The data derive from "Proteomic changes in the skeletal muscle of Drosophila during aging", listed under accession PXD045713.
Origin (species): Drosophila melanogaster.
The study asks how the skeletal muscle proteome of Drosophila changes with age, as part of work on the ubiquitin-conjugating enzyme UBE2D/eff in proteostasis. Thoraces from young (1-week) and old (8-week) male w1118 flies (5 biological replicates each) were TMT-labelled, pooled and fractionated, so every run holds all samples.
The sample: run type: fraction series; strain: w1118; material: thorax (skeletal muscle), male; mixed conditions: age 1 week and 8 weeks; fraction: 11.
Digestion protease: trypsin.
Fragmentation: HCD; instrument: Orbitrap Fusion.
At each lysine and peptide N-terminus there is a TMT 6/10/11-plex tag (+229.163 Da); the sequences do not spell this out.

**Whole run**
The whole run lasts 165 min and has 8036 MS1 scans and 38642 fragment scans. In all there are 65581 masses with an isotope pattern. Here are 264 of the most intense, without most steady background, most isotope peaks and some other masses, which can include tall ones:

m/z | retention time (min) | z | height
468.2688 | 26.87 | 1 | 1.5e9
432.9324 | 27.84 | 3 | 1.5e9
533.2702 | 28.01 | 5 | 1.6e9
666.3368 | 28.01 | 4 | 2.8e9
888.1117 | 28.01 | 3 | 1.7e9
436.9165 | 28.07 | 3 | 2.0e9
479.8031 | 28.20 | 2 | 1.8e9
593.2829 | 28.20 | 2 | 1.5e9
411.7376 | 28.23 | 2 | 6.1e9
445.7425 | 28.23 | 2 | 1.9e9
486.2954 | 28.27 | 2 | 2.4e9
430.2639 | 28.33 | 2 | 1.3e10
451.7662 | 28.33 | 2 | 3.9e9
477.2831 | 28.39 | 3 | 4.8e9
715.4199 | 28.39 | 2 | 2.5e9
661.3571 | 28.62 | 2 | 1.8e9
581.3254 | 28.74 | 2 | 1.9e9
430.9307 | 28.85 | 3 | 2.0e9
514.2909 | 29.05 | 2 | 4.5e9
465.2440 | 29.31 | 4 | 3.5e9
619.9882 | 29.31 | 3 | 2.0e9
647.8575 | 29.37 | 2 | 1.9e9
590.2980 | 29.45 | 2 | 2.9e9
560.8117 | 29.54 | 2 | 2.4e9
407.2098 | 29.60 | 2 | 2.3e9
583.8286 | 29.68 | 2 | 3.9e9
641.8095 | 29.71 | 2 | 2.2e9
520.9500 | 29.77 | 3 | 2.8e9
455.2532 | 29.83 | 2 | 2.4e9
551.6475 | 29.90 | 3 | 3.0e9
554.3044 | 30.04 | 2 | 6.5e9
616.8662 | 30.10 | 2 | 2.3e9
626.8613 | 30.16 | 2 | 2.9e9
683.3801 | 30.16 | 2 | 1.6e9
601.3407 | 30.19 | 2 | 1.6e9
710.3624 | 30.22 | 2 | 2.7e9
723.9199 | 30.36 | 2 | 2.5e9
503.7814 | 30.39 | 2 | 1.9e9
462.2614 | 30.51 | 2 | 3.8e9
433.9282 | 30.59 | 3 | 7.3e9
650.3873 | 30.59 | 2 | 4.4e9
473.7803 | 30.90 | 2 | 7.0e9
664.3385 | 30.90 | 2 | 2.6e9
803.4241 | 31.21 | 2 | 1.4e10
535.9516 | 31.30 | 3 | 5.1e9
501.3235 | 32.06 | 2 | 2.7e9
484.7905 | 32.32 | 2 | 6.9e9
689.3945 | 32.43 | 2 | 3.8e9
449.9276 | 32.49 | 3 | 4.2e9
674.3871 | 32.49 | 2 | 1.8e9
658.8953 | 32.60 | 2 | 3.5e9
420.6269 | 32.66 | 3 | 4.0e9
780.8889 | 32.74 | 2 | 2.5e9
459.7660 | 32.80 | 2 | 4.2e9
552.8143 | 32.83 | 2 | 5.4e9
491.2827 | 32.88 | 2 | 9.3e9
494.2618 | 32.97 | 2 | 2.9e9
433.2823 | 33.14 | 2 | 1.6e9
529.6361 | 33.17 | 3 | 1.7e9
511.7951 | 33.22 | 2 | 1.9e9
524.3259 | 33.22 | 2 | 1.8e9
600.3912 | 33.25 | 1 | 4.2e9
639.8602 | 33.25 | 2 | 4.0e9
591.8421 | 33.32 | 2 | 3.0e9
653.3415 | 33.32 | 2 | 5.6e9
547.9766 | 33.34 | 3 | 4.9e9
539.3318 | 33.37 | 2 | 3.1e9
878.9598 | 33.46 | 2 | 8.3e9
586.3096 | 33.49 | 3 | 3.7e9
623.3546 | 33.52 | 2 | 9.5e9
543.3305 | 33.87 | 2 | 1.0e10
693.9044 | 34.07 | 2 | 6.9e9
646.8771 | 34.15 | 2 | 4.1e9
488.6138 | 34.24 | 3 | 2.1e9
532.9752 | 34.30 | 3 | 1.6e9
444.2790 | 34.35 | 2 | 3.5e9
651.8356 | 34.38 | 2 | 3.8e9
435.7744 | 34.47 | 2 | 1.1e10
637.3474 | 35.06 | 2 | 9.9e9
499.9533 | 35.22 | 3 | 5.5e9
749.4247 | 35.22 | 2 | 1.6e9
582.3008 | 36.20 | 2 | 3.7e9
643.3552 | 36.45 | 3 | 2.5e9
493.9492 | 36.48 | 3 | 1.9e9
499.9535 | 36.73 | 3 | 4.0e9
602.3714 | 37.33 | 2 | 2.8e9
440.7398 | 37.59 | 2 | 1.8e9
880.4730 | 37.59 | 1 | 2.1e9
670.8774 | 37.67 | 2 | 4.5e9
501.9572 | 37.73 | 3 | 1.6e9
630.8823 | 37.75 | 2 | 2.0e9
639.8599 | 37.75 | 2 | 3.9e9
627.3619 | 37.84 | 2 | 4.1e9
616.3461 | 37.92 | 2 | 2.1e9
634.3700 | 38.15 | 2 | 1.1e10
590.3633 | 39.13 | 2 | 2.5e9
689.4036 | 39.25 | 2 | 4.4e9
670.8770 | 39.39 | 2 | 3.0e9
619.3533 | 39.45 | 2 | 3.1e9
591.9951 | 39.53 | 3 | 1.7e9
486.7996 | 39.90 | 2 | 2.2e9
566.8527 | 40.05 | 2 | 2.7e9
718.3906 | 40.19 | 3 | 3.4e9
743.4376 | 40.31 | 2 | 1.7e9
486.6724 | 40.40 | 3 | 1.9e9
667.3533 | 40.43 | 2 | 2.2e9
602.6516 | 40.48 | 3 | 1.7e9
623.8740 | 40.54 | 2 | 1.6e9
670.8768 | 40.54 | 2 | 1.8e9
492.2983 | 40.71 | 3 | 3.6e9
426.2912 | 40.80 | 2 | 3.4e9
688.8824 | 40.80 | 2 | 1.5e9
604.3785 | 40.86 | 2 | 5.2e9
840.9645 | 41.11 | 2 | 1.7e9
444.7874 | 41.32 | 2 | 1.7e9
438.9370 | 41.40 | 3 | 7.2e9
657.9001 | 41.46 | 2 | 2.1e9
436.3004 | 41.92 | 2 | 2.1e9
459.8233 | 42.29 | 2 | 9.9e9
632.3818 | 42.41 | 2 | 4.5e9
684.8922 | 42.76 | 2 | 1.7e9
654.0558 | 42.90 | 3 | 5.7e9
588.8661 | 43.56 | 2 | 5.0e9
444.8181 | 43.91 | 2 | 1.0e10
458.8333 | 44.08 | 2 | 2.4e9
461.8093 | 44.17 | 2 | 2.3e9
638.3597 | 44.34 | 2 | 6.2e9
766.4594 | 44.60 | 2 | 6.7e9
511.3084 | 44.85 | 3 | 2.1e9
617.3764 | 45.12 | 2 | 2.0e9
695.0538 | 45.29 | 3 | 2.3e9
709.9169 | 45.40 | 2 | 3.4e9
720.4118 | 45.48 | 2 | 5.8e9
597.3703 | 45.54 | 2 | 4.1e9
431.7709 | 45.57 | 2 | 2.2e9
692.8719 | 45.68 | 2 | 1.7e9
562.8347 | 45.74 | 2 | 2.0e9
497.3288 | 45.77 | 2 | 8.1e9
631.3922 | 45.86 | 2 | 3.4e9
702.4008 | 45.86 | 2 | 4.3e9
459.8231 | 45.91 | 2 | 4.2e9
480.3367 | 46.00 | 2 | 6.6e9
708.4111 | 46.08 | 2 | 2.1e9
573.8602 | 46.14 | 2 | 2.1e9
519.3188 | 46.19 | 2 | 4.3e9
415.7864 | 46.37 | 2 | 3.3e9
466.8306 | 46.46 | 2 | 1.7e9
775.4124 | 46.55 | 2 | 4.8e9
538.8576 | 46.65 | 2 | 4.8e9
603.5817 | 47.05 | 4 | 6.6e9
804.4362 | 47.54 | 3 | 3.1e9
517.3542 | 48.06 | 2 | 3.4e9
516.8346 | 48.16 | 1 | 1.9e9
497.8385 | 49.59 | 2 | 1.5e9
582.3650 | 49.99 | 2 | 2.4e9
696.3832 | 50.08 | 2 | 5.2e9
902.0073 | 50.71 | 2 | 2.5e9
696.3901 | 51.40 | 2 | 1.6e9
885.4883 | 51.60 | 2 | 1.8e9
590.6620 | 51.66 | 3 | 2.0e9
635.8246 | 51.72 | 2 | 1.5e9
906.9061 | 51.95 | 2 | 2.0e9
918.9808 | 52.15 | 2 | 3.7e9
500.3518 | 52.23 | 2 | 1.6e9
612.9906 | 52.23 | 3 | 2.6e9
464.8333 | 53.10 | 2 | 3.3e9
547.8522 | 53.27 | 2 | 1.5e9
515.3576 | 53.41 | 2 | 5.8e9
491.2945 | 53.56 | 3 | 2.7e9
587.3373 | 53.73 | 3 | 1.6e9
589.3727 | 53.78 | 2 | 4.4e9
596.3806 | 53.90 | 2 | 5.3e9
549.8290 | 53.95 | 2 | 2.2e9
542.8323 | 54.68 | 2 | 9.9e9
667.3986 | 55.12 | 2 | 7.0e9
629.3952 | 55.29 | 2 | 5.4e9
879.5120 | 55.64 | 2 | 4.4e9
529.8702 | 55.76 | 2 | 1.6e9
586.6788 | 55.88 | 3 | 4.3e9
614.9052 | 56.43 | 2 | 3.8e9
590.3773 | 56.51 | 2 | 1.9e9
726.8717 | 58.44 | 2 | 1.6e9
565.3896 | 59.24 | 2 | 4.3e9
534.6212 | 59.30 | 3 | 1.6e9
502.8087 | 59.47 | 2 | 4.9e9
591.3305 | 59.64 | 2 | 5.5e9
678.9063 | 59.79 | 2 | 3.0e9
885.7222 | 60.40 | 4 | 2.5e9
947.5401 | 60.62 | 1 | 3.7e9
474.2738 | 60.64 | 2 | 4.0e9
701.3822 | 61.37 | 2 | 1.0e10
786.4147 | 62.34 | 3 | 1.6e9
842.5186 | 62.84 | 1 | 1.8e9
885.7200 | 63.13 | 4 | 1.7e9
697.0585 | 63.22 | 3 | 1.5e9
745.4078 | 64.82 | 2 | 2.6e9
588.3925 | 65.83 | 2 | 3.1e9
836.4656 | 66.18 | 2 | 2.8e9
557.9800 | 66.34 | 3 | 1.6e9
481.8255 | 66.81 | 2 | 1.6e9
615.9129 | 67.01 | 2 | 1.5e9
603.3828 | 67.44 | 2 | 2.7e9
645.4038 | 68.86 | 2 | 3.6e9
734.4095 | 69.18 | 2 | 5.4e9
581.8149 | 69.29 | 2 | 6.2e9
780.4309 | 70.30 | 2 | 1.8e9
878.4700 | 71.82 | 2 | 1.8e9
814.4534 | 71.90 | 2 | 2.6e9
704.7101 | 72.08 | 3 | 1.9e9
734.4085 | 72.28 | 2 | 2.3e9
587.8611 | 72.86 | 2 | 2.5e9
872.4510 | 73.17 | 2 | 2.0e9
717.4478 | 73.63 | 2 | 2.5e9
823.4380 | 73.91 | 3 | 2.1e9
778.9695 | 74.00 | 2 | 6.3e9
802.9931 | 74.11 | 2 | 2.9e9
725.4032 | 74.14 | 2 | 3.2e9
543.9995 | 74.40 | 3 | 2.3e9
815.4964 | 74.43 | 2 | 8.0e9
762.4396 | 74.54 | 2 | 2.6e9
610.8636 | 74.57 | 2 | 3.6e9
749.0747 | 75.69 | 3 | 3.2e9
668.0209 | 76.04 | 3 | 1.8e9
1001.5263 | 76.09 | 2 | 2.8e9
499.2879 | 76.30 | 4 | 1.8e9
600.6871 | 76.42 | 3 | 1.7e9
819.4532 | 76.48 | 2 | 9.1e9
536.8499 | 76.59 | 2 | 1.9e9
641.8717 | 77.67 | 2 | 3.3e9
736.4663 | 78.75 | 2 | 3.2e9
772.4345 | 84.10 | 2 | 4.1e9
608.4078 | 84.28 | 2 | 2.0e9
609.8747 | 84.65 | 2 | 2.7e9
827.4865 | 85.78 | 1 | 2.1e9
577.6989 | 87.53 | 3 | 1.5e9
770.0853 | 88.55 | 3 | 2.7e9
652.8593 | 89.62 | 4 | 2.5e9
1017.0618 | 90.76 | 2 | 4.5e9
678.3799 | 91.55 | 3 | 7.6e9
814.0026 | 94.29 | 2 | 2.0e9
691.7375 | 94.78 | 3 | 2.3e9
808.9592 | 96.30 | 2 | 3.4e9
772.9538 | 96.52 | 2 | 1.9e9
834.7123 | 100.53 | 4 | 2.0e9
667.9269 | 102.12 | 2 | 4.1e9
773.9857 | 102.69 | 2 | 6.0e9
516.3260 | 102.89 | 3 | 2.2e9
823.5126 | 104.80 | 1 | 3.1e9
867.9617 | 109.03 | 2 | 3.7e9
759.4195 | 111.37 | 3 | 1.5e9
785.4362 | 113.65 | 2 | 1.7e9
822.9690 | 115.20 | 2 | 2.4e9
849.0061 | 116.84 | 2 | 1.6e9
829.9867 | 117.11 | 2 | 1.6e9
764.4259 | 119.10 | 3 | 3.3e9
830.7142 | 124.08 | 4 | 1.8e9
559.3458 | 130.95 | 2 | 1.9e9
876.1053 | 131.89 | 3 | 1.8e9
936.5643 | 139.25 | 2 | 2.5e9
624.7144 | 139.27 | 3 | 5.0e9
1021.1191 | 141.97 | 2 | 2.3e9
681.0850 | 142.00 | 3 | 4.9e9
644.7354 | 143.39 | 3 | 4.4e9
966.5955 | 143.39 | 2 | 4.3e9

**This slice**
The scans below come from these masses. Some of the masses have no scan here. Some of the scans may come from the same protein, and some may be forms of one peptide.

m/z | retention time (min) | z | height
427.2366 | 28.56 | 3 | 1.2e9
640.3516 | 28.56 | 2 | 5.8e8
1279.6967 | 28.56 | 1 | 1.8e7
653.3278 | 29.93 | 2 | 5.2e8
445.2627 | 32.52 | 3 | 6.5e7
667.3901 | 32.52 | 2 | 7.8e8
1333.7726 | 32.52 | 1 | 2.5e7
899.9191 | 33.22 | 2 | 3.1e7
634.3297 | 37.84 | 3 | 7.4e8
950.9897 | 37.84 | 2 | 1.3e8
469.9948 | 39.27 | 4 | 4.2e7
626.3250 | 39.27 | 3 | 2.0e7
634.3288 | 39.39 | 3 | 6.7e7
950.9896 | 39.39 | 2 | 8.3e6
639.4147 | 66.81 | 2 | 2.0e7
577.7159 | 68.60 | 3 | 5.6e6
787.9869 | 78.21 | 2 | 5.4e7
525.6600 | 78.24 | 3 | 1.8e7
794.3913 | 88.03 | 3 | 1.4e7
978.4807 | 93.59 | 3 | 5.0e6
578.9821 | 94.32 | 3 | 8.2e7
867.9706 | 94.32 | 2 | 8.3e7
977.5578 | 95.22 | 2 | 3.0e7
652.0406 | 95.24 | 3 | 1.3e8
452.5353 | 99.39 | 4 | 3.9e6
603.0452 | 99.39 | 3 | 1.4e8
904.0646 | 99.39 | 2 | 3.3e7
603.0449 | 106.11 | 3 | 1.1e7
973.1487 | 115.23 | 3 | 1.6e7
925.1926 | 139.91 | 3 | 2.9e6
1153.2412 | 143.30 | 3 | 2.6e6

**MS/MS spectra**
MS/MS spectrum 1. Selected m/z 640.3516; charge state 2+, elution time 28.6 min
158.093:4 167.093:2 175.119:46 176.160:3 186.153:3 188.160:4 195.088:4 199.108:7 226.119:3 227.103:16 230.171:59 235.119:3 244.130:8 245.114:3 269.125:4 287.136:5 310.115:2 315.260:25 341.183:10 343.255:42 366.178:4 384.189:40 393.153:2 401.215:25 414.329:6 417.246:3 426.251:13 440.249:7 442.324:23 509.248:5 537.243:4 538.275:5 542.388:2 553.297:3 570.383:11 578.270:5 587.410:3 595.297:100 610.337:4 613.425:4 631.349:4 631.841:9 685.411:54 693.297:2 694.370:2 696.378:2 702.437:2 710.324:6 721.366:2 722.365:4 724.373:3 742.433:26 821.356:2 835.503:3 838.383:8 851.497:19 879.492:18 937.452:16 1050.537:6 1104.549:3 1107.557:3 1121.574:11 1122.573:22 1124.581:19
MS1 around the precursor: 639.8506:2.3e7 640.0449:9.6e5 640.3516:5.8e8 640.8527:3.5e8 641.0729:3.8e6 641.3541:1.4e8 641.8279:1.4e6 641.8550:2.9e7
Suggested sequence: LVQDGHPER
Match probability: 99%
Source protein: Spectrin alpha chain (alpha-Spec, P13395)
Peak annotations: y5 (595.297), tag ion (230.171), b4 (685.411), y1 (175.119), b1 (343.255), y3-NH3 (384.189), b5 (742.433), y3 (401.215), a1 (315.260), b2 (442.324), a6 (851.497), b6 (879.492), y8 (937.452), internal-PE (227.103), b3 (570.383), prec-NH3(2+) (631.841), y7 (838.383), internal-PE-CO (199.108), b6(2+) (440.249), a2 (414.329), y6 (710.324), y4 (538.275), y2-NH3 (287.136), y5-NH3 (578.270), prec-H2O(2+) (631.349), internal-GH (195.088), y1-NH3 (158.093), b8(2+) (553.297), internal-HP (235.119), internal-GH-CO (167.093), a3 (542.388), y6-NH3 (693.297), y7-NH3 (821.356), internal-DGH (310.115)

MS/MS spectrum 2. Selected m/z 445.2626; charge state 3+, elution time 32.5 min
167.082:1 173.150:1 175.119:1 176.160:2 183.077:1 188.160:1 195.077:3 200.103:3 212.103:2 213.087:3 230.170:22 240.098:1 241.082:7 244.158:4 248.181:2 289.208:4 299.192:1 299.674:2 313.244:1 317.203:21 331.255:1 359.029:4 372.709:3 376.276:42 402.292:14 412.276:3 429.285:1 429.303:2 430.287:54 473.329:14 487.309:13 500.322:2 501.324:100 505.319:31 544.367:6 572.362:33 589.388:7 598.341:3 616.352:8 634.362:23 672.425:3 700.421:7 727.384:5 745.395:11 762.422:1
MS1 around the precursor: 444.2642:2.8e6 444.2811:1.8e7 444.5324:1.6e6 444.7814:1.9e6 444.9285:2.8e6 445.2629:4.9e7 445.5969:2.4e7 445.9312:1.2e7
Suggested sequence: SLAAQEEK
Match probability: 99%
Source protein: Spectrin alpha chain (alpha-Spec, P13395)
Peak annotations: b3 (501.324), b2 (430.287), y1 (376.276), b4 (572.362), y2 (505.319), y3 (634.362), tag ion (230.170), b1 (317.203), a2 (402.292), a3 (473.329), y2-H2O (487.309), y4-NH3 (745.395), y3-H2O (616.352), b5 (700.421), a4 (544.367), y2-H2O(2+) (244.158), a1 (289.208), y4-H2O(2+) (372.709), b2-H2O (412.276), a5 (672.425), internal-AQ (200.103), y4 (762.422)

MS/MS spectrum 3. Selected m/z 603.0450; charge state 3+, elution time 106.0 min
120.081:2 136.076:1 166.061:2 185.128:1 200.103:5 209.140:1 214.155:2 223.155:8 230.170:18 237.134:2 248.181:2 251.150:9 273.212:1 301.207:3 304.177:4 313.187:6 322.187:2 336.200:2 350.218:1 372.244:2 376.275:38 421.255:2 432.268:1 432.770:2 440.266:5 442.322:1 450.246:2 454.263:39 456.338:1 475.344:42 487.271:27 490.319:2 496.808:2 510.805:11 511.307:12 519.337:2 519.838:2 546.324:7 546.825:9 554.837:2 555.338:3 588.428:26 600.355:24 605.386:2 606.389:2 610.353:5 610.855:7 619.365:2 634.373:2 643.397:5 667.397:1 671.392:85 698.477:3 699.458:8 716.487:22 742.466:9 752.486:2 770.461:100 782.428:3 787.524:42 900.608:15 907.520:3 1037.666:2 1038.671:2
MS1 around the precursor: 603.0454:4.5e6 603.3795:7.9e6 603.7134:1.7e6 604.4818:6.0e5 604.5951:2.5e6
Suggested sequence: AADLAVHLAQIVK
Match probability: 99%
Source protein: Succinate--CoA ligase [ADP-forming] subunit beta, mitochondrial (ScsbetaA, Q95U38)
Peak annotations: b6 (770.461), b5 (671.392), y2 (475.344), y5 (787.524), b7(2+) (454.263), y1 (376.275), b3 (487.271), y3 (588.428), b4 (600.355), y4 (716.487), tag ion (230.170), y6 (900.608), b8(2+) isotope (511.307), b8(2+) (510.805), b9(2+) isotope (546.825), internal-HL (251.150), a6 (742.466), internal-HL-CO (223.155), y4-NH3 (699.458), b9(2+) (546.324), internal-LAQ (313.187), a5 (643.397), b10(2+) (610.353), internal-AQ (200.103), b7 (907.520), b1 (301.207), y4-H2O (698.477), b2 (372.244), y7(2+) isotope (519.838), y7(2+) (519.337), y7 isotope (1038.671), internal-HLA (322.187), internal-VH (237.134), y7 (1037.666), internal-HLAQ (450.246), internal-LAVH (421.255), internal-VHL (350.218), internal-VH-CO (209.140), a1 (273.212), internal-LA (185.128)

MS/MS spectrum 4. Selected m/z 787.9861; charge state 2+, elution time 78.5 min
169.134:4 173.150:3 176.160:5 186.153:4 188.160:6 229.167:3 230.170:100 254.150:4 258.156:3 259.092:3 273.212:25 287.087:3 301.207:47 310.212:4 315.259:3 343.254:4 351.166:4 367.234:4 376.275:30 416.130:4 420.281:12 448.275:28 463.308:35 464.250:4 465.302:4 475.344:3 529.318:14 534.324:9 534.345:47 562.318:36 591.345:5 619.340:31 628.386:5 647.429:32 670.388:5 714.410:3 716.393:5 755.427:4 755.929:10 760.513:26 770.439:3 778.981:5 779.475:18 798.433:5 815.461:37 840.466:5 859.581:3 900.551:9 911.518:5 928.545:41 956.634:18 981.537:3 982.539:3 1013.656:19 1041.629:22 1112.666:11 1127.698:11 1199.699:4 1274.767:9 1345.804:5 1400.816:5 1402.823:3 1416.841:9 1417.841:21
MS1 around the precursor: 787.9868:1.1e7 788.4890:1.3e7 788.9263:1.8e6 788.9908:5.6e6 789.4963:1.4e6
Suggested sequence: AFNGPVLIASK
Match probability: 99%
Source protein: Succinate--CoA ligase [ADP-forming] subunit beta, mitochondrial (ScsbetaA, Q95U38)
Peak annotations: tag ion (230.170), b1 (301.207), y3 (534.345), b7 (928.545), b6 (815.461), b3 (562.318), y2 (463.308), y4 (647.429), b4 (619.340), y1 (376.275), b2 (448.275), y5 (760.513), a1 (273.212), b8 (1041.629), y8 (1013.656), y7 (956.634), prec-NH3(2+) (779.475), a2 (420.281), b9 (1112.666), y9 (1127.698), a3 (534.324), a7 (900.551), y10 (1274.767), b5 (716.393), a4 (591.345), b7-NH3 (911.518), b6-NH3 (798.433), prec-H2O(2+) (778.981), internal-PVL (310.212), b10 (1199.699), internal-GPV (254.150), internal-GPVL (367.234), y6 (859.581)

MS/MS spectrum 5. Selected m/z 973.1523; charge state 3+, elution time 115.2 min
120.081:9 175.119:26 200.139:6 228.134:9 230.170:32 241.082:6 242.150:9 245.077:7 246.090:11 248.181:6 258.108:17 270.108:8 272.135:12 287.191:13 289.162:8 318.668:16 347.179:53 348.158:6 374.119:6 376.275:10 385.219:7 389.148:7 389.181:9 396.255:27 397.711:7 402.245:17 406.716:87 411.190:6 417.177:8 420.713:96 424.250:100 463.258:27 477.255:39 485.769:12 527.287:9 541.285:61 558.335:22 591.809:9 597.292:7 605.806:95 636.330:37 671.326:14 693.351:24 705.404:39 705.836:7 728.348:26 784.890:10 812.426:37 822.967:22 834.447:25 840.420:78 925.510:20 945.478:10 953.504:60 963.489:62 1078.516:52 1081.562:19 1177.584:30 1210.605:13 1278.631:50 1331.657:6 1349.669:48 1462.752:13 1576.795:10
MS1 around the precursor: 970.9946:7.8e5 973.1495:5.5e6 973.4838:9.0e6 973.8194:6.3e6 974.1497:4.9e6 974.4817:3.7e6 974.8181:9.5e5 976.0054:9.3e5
Suggested sequence: GHPDGFIQEMNLATVDEEFGVLNR
Match probability: 99%
Source protein: pyridoxal 5'-phosphate synthase (Dmel\CG15343, Q9W3G8)
Peak annotations: b2 (424.250), b6(2+) (420.713), b9(2+) (605.806), b6 (840.420), y8 (963.489), b8(2+) (541.285), b7 (953.504), b5(2+) (347.179), y9 (1078.516), y11 (1278.631), y12 (1349.669), y6 (705.404), b7(2+) (477.255), b4 (636.330), a6 (812.426), tag ion (230.170), y10 (1177.584), a2 (396.255), y1 (175.119), b11(2+) (728.348), y7 (834.447), b5 (693.351), y5 (558.335), a7 (925.510), b8 (1081.562), internal-QE (258.108), y3 (402.245), b4(2+) (318.668), b10(2+) (671.326), b9 (1210.605), y13 (1462.752), b1 (287.191), y2-NH3 (272.135), internal-MN (246.090), y8-H2O (945.478), y14 (1576.795), b12(2+) (784.890), internal-NL (228.134), imm F (120.081), internal-IQ (242.150), y2 (289.162), internal-PDG (270.108), internal-PDGF (417.177), b9-NH3(2+) (597.292), y3-NH3 (385.219), internal-QEM (389.148), internal-DE (245.077), internal-DEE (374.119), internal-NL-CO (200.139), y12-H2O (1331.657)

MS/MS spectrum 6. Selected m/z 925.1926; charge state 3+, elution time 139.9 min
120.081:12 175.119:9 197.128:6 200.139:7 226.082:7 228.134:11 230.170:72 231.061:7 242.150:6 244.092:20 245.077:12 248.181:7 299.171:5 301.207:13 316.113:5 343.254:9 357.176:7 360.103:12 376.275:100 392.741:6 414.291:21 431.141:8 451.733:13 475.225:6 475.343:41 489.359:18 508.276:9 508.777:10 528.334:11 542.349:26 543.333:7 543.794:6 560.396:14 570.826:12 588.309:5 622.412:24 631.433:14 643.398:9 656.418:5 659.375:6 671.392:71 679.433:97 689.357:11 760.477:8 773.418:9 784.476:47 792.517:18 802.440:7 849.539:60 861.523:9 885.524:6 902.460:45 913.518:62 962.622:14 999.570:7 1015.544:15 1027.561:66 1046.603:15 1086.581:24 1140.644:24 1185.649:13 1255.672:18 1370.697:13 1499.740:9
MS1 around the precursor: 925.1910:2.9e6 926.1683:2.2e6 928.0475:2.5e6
Suggested sequence: LANMNEIAVQLTSLGQTEAALK
Match probability: 99%
Source protein: Spectrin alpha chain (alpha-Spec, P13395)
Peak annotations: y1 (376.275), tag ion (230.170), b6 (902.460), b8 (1086.581), b2 (414.291), y2 (489.359), b7 (1015.544), y8 (1046.603), y3 (560.396), y4 (631.433), b9 (1185.649), b3 (528.334), b1 (343.254), b5 (773.418), y6 (861.523), y5 (760.477), internal-NEI (357.176), b4 (659.375), internal-AVQ (299.171)
Probable co-eluting peptide: ALQELENIDDEADQLGIGFVK, charge 3, m/z 925.83; its peaks: y2 (475.343), b3 (542.349), y3 (622.412), b4 (671.392), y4 (679.433), b5 (784.476), y5 (792.517), y6 (849.539), b6 (913.518), y7 (962.622), b7 (1027.561), b8 (1140.644), b9 (1255.672), b10 (1370.697), b11 (1499.740)

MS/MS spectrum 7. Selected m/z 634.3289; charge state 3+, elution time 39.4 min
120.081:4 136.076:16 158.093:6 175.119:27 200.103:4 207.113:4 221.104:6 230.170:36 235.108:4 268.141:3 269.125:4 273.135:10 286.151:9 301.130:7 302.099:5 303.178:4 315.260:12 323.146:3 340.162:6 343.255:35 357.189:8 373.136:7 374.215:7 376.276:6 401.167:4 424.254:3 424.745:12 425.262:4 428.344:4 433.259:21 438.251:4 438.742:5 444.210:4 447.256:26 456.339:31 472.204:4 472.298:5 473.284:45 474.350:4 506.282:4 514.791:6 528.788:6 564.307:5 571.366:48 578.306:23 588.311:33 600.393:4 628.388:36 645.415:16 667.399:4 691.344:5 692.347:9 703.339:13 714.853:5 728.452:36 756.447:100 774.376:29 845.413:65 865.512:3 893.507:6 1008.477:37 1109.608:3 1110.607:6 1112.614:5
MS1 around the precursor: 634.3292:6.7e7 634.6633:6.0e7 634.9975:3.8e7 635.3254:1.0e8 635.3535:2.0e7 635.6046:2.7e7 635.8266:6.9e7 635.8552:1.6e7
Suggested sequence: LIDGQHYAADDVAQR
Match probability: 99%
Source protein: Spectrin alpha chain (alpha-Spec, P13395)
Peak annotations: b5 (756.447), y8 (845.413), b3 (571.366), y4 (473.284), y9 (1008.477), a5 (728.452), b4 (628.388), tag ion (230.170), b1 (343.255), y5 (588.311), b2 (456.339), y7 (774.376), y1 (175.119), b6(2+) (447.256), imm Y (136.076), y6 (703.339), a1 (315.260), internal-HY-CO (273.135), y2-NH3 (286.151), y3-NH3 (357.189), internal-HY (301.130), y3 (374.215), internal-AADD (373.136), b7(2+) (528.788), b6 (893.507), y1-NH3 (158.093), internal-ADD (302.099), b11(2+) (714.853), b6-NH3(2+) (438.742), b8(2+) (564.307), internal-AQ (200.103), a2 (428.344), internal-ADDV (401.167), b6-H2O(2+) (438.251), internal-YA (235.108), y2 (303.178), a4 (600.393), y12(3+) (444.210), internal-YA-CO (207.113), a6 (865.512), internal-GQH (323.146)

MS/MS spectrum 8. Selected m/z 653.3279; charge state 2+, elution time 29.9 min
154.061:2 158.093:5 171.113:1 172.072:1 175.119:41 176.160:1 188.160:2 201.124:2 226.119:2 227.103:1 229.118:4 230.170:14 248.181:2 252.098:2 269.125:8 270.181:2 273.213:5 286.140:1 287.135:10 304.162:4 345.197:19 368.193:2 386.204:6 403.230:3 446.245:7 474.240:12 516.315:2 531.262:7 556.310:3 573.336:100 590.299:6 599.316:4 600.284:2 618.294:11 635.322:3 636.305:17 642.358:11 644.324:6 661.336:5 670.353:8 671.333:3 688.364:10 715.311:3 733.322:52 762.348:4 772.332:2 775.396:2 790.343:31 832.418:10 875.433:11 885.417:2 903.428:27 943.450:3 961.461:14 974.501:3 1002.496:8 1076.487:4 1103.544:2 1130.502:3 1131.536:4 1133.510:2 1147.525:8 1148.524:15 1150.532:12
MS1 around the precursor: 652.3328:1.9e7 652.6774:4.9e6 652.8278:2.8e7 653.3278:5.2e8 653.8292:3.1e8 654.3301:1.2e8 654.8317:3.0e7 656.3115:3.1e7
Suggested sequence: DENDSLVER
Match probability: 70%
Alternatives: DENDLSVER (prob. 5%)
The order of two neighbouring residues is in doubt.
Peak annotations (first sequence): y1 (175.119), b5 (790.343), b6 (903.428), b1 (345.197), y8 (961.461), tag ion (230.170), b2 (474.240), a6 (875.433), y7 (832.418), y2-NH3 (287.135), b7 (1002.496), a2 (446.245), prec-H2O(2+) (644.324), y3-NH3 (386.204), y1-NH3 (158.093), y2 (304.162), a5 (762.348), b8 (1131.536), a7 (974.501), y3 (403.230), y8-H2O (943.450), b5-H2O (772.332), y4 (516.315), a8 (1103.544), b6-H2O (885.417)

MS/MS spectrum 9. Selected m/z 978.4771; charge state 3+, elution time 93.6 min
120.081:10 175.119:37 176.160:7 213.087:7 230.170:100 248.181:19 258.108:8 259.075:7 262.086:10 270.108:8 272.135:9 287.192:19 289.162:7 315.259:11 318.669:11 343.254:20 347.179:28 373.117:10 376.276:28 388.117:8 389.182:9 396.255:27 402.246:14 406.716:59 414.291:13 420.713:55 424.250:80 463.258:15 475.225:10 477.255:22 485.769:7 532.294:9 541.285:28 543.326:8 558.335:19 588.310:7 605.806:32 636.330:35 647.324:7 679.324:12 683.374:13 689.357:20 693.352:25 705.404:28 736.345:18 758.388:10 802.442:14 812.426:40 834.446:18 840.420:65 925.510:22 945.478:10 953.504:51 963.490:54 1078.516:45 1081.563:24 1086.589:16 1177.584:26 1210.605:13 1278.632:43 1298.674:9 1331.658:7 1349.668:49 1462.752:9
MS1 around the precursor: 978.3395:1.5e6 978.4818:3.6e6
Compared with scan 5, the neutral mass is about 15.97 Da heavier. Recurring here: scan 5's y6, y7, y8, y9, y10, y11, y12 and y13. Moved by the same mass, divided by the ion's charge: scan 5's b10(2+) to 679.324, b11(2+) to 736.345.
Suggested sequence: GHPDGFIQEM(ox)NLATVDEEFGVLNR
Match probability: 99%
Source protein: pyridoxal 5'-phosphate synthase (Dmel\CG15343, Q9W3G8)
Peak annotations: tag ion (230.170), b2 (424.250), b6 (840.420), b6(2+) (420.713), y8 (963.490), b7 (953.504), y12 (1349.668), y9 (1078.516), y11 (1278.632), a6 (812.426), y1 (175.119), b4 (636.330), b9(2+) (605.806), b8(2+) (541.285), y6 (705.404), b5(2+) (347.179), a2 (396.255), y10 (1177.584), b5 (693.352), b8 (1081.563), a7 (925.510), b7(2+) (477.255), y5 (558.335), b1 (287.192), y7 (834.446), b11(2+) (736.345), y3 (402.246), b9 (1210.605), b10(2+) (679.324), b4(2+) (318.669), y8-H2O (945.478), internal-M(ox)N (262.086), imm F (120.081), y13 (1462.752), y2-NH3 (272.135), internal-QE (258.108), internal-PDG (270.108), y2 (289.162), y12-H2O (1331.658), internal-PD (213.087)

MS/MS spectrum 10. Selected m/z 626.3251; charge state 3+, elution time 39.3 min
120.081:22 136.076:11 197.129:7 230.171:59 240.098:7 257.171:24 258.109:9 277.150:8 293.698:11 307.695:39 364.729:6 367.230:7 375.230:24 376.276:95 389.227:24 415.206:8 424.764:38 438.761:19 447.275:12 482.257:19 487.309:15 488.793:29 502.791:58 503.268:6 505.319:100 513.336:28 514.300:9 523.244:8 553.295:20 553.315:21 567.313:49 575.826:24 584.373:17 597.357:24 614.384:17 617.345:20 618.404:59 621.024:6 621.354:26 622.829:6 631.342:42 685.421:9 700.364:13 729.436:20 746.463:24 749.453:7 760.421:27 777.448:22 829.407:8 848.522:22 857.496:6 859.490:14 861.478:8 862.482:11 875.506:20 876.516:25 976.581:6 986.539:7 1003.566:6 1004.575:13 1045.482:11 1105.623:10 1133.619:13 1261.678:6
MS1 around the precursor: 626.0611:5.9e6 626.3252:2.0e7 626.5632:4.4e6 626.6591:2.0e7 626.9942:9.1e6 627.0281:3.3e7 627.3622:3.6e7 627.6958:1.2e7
Suggested sequence: HDAFETDFTAHK
Match probability: 99%
Source protein: Spectrin alpha chain (alpha-Spec, P13395)
Peak annotations: y1 (376.276), tag ion (230.171), y2 (513.336), y2(2+) (257.171), imm F (120.081), b3 (553.295), b2 (482.257), y3 (584.373), b4 (700.364), b7 (1045.482), y4 (685.421), b5 (829.407), b3(2+) (277.150), b7(2+) (523.244), b5(2+) (415.206), b1 (367.230)

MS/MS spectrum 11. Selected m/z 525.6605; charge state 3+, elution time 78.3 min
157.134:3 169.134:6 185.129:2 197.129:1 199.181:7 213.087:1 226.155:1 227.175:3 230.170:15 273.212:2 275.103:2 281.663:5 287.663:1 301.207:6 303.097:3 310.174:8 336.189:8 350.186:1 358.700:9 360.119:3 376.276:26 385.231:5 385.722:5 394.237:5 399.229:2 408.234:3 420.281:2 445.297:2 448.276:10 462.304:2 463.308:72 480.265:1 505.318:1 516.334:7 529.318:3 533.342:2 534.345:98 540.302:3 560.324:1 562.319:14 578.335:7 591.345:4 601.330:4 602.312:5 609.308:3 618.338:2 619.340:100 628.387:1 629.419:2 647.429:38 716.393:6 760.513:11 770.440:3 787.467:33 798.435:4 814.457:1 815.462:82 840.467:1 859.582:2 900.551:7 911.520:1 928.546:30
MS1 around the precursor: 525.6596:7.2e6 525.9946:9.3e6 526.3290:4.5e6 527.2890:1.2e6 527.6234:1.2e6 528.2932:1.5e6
The same neutral mass as scan 4, at another charge and at about the same time. Recurring here: scan 4's b6, b7, y1, y2, y3, y4, y5 and y6.
Suggested sequence: AFNGPVLIASK
Match probability: 99%
Source protein: Succinate--CoA ligase [ADP-forming] subunit beta, mitochondrial (ScsbetaA, Q95U38)
Peak annotations: b4 (619.340), y3 (534.345), b6 (815.462), y2 (463.308), y4 (647.429), a6 (787.467), b7 (928.546), y1 (376.276), tag ion (230.170), b3 (562.319), y5 (760.513), b2 (448.276), a7 (900.551), internal-LI-CO (199.181), y3-H2O (516.334), internal-PV-CO (169.134), b5 (716.393), b1 (301.207), b4-NH3 (602.312), b6-NH3 (798.435), a4 (591.345), b4-H2O (601.330), internal-IA-CO (157.134), internal-LI (227.175), internal-IA (185.129), a1 (273.212), y4-H2O (629.419), y2-H2O (445.297), y6 (859.582), a2 (420.281), b7-NH3 (911.520), internal-PV (197.129)

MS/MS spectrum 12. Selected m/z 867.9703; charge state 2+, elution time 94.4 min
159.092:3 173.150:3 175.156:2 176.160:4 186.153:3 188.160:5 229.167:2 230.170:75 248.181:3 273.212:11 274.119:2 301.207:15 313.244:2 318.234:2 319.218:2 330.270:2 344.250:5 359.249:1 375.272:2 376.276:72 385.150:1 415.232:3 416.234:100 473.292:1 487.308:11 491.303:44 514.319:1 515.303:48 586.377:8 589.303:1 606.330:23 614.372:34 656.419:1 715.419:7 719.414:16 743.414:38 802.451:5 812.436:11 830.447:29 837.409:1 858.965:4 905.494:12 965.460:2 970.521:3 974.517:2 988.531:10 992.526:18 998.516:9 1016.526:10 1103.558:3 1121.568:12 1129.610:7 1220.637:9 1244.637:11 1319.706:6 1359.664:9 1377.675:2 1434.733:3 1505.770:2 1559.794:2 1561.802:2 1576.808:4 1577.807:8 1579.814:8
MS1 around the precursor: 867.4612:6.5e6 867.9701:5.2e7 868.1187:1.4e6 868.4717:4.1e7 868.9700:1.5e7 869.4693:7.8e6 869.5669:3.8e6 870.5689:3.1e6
Suggested sequence: ADVVESWIDDK
Match probability: 99%
Source protein: Spectrin alpha chain (alpha-Spec, P13395)
Peak annotations: b2 (416.234), tag ion (230.170), y1 (376.276), b3 (515.303), y2 (491.303), b5 (743.414), b4 (614.372), b6 (830.447), y3 (606.330), y6 (992.526), y4 (719.414), b1 (301.207), y7 (1121.568), y5 (905.494), a3 (487.308), b9 (1244.637), a1 (273.212), b6-H2O (812.436), b7 (1016.526), a7 (988.531), b7-H2O (998.516), b10 (1359.664), y8 (1220.637), a4 (586.377), a5 (715.419), b8 (1129.610), y9 (1319.706), a6 (802.451), prec-H2O(2+) (858.965), imm W (159.092), y7-H2O (1103.558), y10 (1434.733), internal-SW (274.119), y6-H2O (974.517), y2-H2O (473.292), y1-NH3 (359.249), y3-NH3 (589.303)

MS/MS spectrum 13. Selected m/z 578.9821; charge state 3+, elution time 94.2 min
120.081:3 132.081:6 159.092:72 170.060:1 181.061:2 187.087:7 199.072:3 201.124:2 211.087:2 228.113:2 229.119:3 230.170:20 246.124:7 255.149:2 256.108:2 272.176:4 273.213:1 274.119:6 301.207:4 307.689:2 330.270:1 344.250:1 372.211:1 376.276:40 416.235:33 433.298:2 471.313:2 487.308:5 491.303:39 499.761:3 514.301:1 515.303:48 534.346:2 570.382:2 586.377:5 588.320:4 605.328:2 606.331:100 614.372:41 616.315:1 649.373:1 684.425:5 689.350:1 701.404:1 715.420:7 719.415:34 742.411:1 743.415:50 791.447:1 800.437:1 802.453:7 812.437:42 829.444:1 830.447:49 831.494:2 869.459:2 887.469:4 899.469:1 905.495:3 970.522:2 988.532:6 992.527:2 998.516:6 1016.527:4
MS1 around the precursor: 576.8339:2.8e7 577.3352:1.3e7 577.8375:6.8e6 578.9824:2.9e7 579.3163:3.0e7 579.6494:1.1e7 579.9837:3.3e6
Same neutral mass as scan 12, in a different charge state and at about the same time. Recurring here: scan 12's b6, b7, y1, y2, y3, y4, y5 and y6.
Suggested sequence: ADVVESWIDDK
Match probability: 99%
Source protein: Spectrin alpha chain (alpha-Spec, P13395)
Peak annotations: y3 (606.331), imm W (159.092), b5 (743.415), b6 (830.447), b3 (515.303), b6-H2O (812.437), b4 (614.372), y1 (376.276), y2 (491.303), y4 (719.415), b2 (416.235), tag ion (230.170), a6 (802.453), internal-SW-CO (246.124), a5 (715.420), internal-SW (274.119), a7 (988.532), b7-H2O (998.516), a3 (487.308), a4 (586.377), y3-H2O (588.320), b1 (301.207), b7 (1016.527), y5 (905.495), internal-VE (229.119), y6 (992.527), internal-VE-CO (201.124), internal-SW-H2O (256.108), y4-H2O (701.404), a1 (273.213)

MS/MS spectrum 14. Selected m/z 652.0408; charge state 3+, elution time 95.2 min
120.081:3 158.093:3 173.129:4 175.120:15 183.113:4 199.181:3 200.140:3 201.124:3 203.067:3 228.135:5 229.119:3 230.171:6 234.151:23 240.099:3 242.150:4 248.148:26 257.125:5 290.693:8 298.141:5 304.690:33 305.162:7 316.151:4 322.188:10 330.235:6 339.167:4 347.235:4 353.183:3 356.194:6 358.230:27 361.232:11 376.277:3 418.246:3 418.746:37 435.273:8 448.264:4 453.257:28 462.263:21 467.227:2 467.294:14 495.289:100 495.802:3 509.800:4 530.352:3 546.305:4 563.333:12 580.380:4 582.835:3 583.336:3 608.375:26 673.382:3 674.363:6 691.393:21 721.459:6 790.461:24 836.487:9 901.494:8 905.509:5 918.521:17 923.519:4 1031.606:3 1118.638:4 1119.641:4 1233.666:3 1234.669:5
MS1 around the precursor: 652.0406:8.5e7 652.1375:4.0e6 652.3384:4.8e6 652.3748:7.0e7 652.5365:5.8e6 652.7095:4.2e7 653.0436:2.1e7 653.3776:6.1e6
Suggested sequence: QHLLDSLQVQQLFR
Match probability: 99%
Source protein: Spectrin alpha chain (alpha-Spec, P13395)
Peak annotations: b2 (495.289), b5(2+) (418.746), b3(2+) (304.690), b6-H2O(2+) (453.257), b1 (358.230), b2(2+) (248.148), b3 (608.375), y6 (790.461), b6(2+) (462.263), y5 (691.393), y7 (918.521), y1 (175.120), a2 (467.294), y4 (563.333), b4(2+) (361.232), y2 (322.188), b5 (836.487), y3 (435.273), y7-NH3 (901.494), y2-NH3 (305.162), tag ion (230.171), internal-QVQ (356.194), b4 (721.459), y5-NH3 (674.363), a1 (330.235), internal-LDS-H2O (298.141), b6-H2O (905.509), internal-QV (228.135), y10 isotope (1234.669), internal-QQ (257.125), internal-SL-CO (173.129), internal-SL-H2O (183.113), internal-LQ (242.150), a3 (580.380), b6 (923.519), y9 isotope (1119.641), internal-LDS (316.151), b7-H2O(2+) (509.800), y4-NH3 (546.305), y9 (1118.638), y10 (1233.666), imm F (120.081), b8(2+) isotope (583.336), internal-LD (229.119), y3-NH3 (418.246), y1-NH3 (158.093), internal-DS (203.067), b8(2+) (582.835), internal-SL (201.124), internal-QV-CO (200.140), y8 (1031.606)

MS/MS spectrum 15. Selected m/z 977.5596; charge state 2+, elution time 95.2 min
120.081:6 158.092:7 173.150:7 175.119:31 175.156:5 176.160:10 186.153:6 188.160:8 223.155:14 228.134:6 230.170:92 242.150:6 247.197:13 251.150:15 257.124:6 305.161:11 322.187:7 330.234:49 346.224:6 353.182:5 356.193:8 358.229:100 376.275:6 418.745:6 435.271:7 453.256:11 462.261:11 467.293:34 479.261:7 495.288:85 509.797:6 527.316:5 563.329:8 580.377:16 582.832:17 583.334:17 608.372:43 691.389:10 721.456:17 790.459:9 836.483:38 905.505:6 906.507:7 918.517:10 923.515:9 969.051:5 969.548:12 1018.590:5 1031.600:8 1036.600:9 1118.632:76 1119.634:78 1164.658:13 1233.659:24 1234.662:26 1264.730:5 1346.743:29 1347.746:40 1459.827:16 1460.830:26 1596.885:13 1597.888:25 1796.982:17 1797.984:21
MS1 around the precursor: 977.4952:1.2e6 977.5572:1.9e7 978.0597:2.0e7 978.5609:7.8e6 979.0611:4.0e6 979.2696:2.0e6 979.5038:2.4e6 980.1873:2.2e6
Same neutral mass as scan 14, in a different charge state and at about the same time. The peaks in common include that scan's y3, y4, y5, y6, y7, y8, y9 and y10.
Suggested sequence: QHLLDSLQVQQLFR
Match probability: 99%
Source protein: Spectrin alpha chain (alpha-Spec, P13395)
Peak annotations: b1 (358.229), tag ion (230.170), b2 (495.288), y9 isotope (1119.634), y9 (1118.632), a1 (330.234), b3 (608.372), y11 isotope (1347.746), b5 (836.483), a2 (467.293), y1 (175.119), y11 (1346.743), y10 isotope (1234.662), y12 isotope (1460.830), y13 isotope (1597.888), y10 (1233.659), b4 (721.456), b8(2+) isotope (583.334), b8(2+) (582.832), y12 (1459.827), a3 (580.377), internal-HL (251.150), internal-HL-CO (223.155), b8 (1164.658), y13 (1596.885), prec-NH3(2+) isotope (969.548), y2-NH3 (305.161), y5 (691.389), y7 (918.517), b6 (923.515), y6 (790.459), b7 (1036.600), y8 (1031.600), y4 (563.329), internal-QVQ (356.193), y1-NH3 (158.092), y3 (435.271), y2 (322.187), internal-HLLD (479.261), b7-H2O(2+) (509.797), internal-QV (228.134), imm F (120.081), internal-QQ (257.124), b6-H2O (905.505), internal-LQ (242.150), prec-NH3(2+) (969.051), b7-H2O (1018.590)

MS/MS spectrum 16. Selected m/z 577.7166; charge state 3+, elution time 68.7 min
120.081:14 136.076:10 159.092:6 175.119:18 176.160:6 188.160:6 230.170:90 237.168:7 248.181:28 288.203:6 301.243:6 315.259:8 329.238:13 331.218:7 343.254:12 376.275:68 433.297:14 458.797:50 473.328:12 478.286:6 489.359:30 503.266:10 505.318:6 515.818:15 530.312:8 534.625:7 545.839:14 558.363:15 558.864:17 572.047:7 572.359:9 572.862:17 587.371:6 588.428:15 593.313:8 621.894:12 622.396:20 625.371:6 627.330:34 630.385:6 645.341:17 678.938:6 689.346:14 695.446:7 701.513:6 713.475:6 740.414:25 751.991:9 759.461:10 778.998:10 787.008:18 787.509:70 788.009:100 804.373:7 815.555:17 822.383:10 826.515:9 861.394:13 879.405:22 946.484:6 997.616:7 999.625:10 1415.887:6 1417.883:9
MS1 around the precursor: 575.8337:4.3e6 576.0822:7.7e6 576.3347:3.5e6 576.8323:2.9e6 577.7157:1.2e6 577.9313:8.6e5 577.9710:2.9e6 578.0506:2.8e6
Suggested sequence: LKTDNLVLK
Match probability: 99%
Source protein: Succinate--CoA ligase [ADP-forming] subunit beta, mitochondrial (ScsbetaA, Q95U38)
Peak annotations: tag ion (230.170), y1 (376.275), b4(2+) (458.797), y2 (489.359), y5 (815.555), y3 (588.428), b5(2+) (515.818), b1 (343.254), b7(2+) (621.894), b6(2+) (572.359), a1 (315.259), y4 (701.513)

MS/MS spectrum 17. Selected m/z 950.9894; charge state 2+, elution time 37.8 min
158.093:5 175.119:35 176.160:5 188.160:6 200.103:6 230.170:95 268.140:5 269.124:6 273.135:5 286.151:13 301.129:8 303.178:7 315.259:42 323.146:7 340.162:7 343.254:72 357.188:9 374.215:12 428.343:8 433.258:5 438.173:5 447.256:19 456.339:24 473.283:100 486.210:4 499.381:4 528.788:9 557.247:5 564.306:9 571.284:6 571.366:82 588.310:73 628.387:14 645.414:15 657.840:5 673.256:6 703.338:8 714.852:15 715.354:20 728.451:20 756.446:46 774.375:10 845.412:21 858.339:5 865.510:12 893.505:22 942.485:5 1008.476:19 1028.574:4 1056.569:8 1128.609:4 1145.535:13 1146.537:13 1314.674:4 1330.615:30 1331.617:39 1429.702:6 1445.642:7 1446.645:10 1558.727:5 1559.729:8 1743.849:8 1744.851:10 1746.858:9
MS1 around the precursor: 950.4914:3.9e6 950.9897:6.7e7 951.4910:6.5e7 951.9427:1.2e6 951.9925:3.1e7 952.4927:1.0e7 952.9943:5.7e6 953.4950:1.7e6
Same neutral mass as scan 7, at another charge, but 2 min earlier. The peaks in common include scan 7's y2, y3, y4, y5, y6, y7, y8 and y9.
Suggested sequence: LIDGQHYAADDVAQR
Match probability: 99%
Source protein: Spectrin alpha chain (alpha-Spec, P13395)
Peak annotations: y4 (473.283), tag ion (230.170), b3 (571.366), y5 (588.310), b1 (343.254), b5 (756.446), a1 (315.259), y12 isotope (1331.617), y1 (175.119), y12 (1330.615), b2 (456.339), b6 (893.505), y8 (845.412), b11(2+) isotope (715.354), a5 (728.451), y9 (1008.476), b11(2+) (714.852), b4 (628.387), y10 isotope (1146.537), y2-NH3 (286.151), y10 (1145.535), y3 (374.215), a6 (865.510), y7 (774.375), y13 isotope (1446.645), b8(2+) (564.306), b7(2+) (528.788), y3-NH3 (357.188), internal-HY (301.129), a2 (428.343), y6 (703.338), y14 isotope (1559.729), b7 (1056.569), internal-GQH (323.146), y2 (303.178), y13 (1445.642), internal-AQ (200.103), y5-NH3 (571.284), internal-HY-CO (273.135), y1-NH3 (158.093), prec-NH3(2+) (942.485), internal-DGQH (438.173), y14 (1558.727), a7 (1028.574), internal-GQHY (486.210)

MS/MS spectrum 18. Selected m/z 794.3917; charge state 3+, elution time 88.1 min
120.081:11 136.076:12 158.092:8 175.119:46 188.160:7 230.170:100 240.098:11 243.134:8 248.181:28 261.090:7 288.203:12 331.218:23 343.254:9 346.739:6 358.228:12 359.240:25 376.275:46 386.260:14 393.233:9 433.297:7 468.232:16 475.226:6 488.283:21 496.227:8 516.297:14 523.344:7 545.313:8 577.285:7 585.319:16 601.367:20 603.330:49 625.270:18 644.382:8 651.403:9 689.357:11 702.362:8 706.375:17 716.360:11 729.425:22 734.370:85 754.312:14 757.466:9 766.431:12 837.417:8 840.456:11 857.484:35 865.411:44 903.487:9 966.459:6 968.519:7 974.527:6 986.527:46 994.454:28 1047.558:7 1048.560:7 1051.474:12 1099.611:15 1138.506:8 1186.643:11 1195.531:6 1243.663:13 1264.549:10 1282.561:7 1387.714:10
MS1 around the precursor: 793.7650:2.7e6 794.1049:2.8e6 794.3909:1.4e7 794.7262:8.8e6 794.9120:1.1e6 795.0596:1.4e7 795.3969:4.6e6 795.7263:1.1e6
Suggested sequence: QGTSMMEGSGSLEQQLEALR
Match probability: 99%
Source protein: a variant or close relative of Spectrin alpha chain (alpha-Spec, P13395)
Peak annotations: tag ion (230.170), b5 (734.370), b4 (603.330), y1 (175.119), y8 (986.527), b6 (865.411), y7 (857.484), b7 (994.454), y3 (359.240), y6 (729.425), y4 (488.283), y5 (601.367), a5 (706.375), b4-H2O (585.319), y9 (1099.611), b3 (516.297), y11 (1243.663), b8 (1051.474), y2 (288.203), b1 (358.228), b5-H2O (716.360), y10 (1186.643), y7-NH3 (840.456), y13 (1387.714), b11-H2O (1264.549), internal-LE (243.134), a6 (837.417), y1-NH3 (158.092), b9 (1138.506), internal-ME (261.090), y8-H2O (968.519), b11 (1282.561), a7 (966.459), b10 (1195.531)

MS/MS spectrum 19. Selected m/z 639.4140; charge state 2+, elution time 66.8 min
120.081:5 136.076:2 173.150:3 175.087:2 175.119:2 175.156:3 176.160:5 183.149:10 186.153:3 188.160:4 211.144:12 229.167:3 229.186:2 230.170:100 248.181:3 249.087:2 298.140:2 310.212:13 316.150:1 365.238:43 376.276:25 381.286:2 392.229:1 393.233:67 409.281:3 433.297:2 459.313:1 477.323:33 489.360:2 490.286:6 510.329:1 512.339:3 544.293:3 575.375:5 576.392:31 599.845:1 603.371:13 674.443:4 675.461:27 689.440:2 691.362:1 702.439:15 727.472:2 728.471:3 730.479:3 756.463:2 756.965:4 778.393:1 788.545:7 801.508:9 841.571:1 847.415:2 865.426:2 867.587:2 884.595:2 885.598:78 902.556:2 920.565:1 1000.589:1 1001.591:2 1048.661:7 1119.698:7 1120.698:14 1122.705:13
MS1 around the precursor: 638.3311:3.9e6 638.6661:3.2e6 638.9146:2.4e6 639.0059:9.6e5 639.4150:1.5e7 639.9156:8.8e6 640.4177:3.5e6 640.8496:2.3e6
Suggested sequence: YPIVVTK
Match probability: 99%
Source protein: Neuropathy target esterase sws (sws, Q9U969)
Peak annotations: tag ion (230.170), y6 (885.598), b1 (393.233), a1 (365.238), y2 (477.323), y3 (576.392), y4 (675.461), y1 (376.276), b4 (702.439), b3 (603.371), internal-PIV (310.212), internal-PI (211.144), internal-PI-CO (183.149), b5 (801.508), y5 (788.545), b2 (490.286), a3 (575.375), a4 (674.443), internal-PIVV (409.281), b6 (902.556), y6-H2O (867.587), imm Y (136.076), y2-H2O (459.313), internal-PIVVT (510.329)

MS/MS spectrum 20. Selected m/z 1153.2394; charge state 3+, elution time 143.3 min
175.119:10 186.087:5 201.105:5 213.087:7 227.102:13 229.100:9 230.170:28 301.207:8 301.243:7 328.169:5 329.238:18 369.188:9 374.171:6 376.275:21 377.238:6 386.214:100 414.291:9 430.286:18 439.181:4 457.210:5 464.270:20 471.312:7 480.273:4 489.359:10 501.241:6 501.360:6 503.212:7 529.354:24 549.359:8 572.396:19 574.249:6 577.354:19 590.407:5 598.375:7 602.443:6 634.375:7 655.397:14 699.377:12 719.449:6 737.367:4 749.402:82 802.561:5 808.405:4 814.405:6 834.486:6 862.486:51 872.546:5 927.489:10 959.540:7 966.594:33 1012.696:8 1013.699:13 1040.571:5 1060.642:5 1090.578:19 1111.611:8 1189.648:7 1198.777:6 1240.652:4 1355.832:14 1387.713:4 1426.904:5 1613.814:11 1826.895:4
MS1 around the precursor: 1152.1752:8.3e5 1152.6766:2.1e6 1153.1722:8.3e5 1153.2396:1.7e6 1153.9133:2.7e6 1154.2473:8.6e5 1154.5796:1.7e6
Suggested sequence: ALGYDLPMVEEGQPDPEFEAILDVVDPNR
Match probability: 99%
Source protein: Spectrin alpha chain (alpha-Spec, P13395)
Peak annotations: y3 (386.214), b5 (749.402), b6 (862.486), tag ion (230.170), b8 (1090.578), internal-PE (227.102), y6 (699.377), y14 (1613.814), y1 (175.119), y8 (927.489), y3-NH3 (369.188), b2 (414.291), internal-PM (229.100), b1 (301.207), y10 (1111.611), b3 (471.312), b9 (1189.648), b4 (634.375), internal-PD (213.087), internal-PEFE (503.212), b7 (959.540), y7 (814.405), internal-PEFEA (574.249), a6 (834.486), internal-PEF (374.171), y4 (501.241), y9 (1040.571), internal-PMV (328.169), internal-DLPM (457.210), internal-GQ (186.087), internal-PM-CO (201.105), b15-H2O (1826.895), y12 (1387.713), internal-PDPE (439.181), y11 (1240.652)

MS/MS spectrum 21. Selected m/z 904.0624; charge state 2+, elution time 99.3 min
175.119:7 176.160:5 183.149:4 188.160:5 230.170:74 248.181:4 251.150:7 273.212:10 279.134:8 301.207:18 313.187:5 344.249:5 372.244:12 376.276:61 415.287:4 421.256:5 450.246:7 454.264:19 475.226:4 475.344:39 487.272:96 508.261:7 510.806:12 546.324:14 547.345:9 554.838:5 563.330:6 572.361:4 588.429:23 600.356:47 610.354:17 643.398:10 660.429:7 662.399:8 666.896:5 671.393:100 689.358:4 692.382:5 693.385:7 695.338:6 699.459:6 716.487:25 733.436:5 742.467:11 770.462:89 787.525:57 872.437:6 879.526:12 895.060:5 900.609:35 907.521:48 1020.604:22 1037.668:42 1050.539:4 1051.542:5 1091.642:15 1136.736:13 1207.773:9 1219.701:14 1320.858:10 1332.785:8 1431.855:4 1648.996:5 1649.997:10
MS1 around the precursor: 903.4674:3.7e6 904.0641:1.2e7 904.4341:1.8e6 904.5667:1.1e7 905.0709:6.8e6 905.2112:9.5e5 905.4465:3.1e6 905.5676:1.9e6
Same neutral mass as scan 3, at another charge, but 7 min earlier. The peaks in common include scan 3's b10(2+), y1, y2, y3, y4, y5, y6 and y7.
Suggested sequence: AADLAVHLAQIVK
Match probability: 99%
Source protein: Succinate--CoA ligase [ADP-forming] subunit beta, mitochondrial (ScsbetaA, Q95U38)
Peak annotations: b5 (671.393), b3 (487.272), b6 (770.462), tag ion (230.170), y1 (376.276), y5 (787.525), b7 (907.521), b4 (600.356), y7 (1037.668), y2 (475.344), y6 (900.609), y4 (716.487), y3 (588.429), b8 (1020.604), b7(2+) (454.264), b1 (301.207), b10(2+) (610.354), b9 (1091.642), b9(2+) (546.324), b10 (1219.701), y8 (1136.736), b2 (372.244), b8(2+) (510.806), a7 (879.526), a6 (742.467), a1 (273.212), y10 (1320.858), a5 (643.398), y9 (1207.773), b11 (1332.785), internal-HL (251.150), internal-HLAQ (450.246), y4-NH3 (699.459), b11(2+) (666.896), internal-LAVH (421.256), internal-LAQ (313.187), prec-H2O(2+) (895.060), a2 (344.249), b12 (1431.855), a4 (572.361)

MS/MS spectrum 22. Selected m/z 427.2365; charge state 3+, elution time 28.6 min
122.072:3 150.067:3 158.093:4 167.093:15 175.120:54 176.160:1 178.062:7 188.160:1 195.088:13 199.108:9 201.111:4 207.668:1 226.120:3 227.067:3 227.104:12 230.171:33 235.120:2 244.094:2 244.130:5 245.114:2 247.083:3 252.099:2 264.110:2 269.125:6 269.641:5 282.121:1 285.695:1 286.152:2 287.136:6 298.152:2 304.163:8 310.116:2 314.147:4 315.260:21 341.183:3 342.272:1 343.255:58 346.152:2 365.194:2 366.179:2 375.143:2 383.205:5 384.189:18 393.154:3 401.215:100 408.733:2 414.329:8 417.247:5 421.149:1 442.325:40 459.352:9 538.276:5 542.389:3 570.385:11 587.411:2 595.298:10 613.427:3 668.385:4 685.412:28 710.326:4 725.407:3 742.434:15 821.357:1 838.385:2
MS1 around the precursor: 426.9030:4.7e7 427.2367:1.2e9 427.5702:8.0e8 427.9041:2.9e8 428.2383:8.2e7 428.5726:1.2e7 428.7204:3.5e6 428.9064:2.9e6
Same neutral mass as scan 1, in a different charge state and at about the same time. Shared peaks include that scan's b4, b5, y1, y3, y4, y5, y6 and y7.
Suggested sequence: LVQDGHPER
Match probability: 99%
Source protein: Spectrin alpha chain (alpha-Spec, P13395)
Peak annotations: y3 (401.215), b1 (343.255), y1 (175.120), b2 (442.325), tag ion (230.171), b4 (685.412), a1 (315.260), y3-NH3 (384.189), b5 (742.434), internal-GH-CO (167.093), internal-GH (195.088), internal-PE (227.104), b3 (570.385), y5 (595.298), internal-PE-CO (199.108), y2 (304.163), a2 (414.329), y2-NH3 (287.136), y3-H2O (383.205), y4(2+) (269.641), y4 (538.276), y1-NH3 (158.093), y3(2+) (201.111), y6 (710.326), b4-NH3 (668.385), a3 (542.389), b5-NH3 (725.407), internal-DGH (310.116), internal-HP (235.120), internal-QD (244.094), y5(2+) (298.152), y7 (838.385), y2-H2O (286.152), y7-NH3 (821.357)

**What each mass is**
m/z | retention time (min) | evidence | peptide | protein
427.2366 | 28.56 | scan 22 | LVQDGHPER | alpha-Spec
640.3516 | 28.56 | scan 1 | LVQDGHPER | alpha-Spec
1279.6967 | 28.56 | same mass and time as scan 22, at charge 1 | LVQDGHPER | alpha-Spec
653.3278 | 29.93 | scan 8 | DENDSLVER (uncertain) | -
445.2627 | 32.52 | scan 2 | SLAAQEEK | alpha-Spec
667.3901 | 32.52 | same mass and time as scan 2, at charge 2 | SLAAQEEK | alpha-Spec
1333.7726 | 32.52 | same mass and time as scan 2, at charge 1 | SLAAQEEK | alpha-Spec
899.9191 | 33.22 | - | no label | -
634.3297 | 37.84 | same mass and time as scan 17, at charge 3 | LIDGQHYAADDVAQR | alpha-Spec
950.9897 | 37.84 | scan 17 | LIDGQHYAADDVAQR | alpha-Spec
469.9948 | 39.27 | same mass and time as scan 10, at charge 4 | HDAFETDFTAHK | alpha-Spec
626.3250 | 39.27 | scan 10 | HDAFETDFTAHK | alpha-Spec
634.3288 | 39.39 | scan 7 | LIDGQHYAADDVAQR | alpha-Spec
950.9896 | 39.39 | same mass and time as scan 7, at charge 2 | LIDGQHYAADDVAQR | alpha-Spec
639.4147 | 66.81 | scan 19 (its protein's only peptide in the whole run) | YPIVVTK | sws (rests on one peptide)
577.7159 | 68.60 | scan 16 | LKTDNLVLK | ScsbetaA
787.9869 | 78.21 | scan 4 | AFNGPVLIASK | ScsbetaA
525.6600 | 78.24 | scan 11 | AFNGPVLIASK | ScsbetaA
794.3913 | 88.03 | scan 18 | QGTSMMEGSGSLEQQLEALR | a variant or close relative of alpha-Spec
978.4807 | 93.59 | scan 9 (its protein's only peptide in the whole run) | GHPDGFIQEM(ox)NLATVDEEFGVLNR | pyridoxal 5'-phosphate synthase (Q9W3G8) (rests on one peptide)
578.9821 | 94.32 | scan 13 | ADVVESWIDDK | alpha-Spec
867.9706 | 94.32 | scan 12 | ADVVESWIDDK | alpha-Spec
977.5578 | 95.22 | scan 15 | QHLLDSLQVQQLFR | alpha-Spec
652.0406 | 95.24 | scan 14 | QHLLDSLQVQQLFR | alpha-Spec
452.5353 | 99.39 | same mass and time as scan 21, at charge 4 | AADLAVHLAQIVK | ScsbetaA
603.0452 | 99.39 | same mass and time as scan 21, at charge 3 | AADLAVHLAQIVK | ScsbetaA
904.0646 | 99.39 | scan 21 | AADLAVHLAQIVK | ScsbetaA
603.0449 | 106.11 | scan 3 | AADLAVHLAQIVK | ScsbetaA
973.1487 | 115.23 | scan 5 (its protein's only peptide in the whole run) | GHPDGFIQEMNLATVDEEFGVLNR | pyridoxal 5'-phosphate synthase (Q9W3G8) (rests on one peptide)
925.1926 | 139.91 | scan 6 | LANMNEIAVQLTSLGQTEAALK | alpha-Spec
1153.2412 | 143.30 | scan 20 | ALGYDLPMVEEGQPDPEFEAILDVVDPNR | alpha-Spec

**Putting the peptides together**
- Scans 1, 2, 6, 7, 10, 12, 13, 14, 15, 17, 18, 20 and 22: 9 peptides of Spectrin alpha chain (alpha-Spec, P13395) or of its close relatives.
- Scans 3, 4, 11, 16 and 21: 3 peptides of Succinate--CoA ligase [ADP-forming] subunit beta, mitochondrial (ScsbetaA, Q95U38). These scans cover residues 75-83, 161-171 and 422-434 of its 503 residues.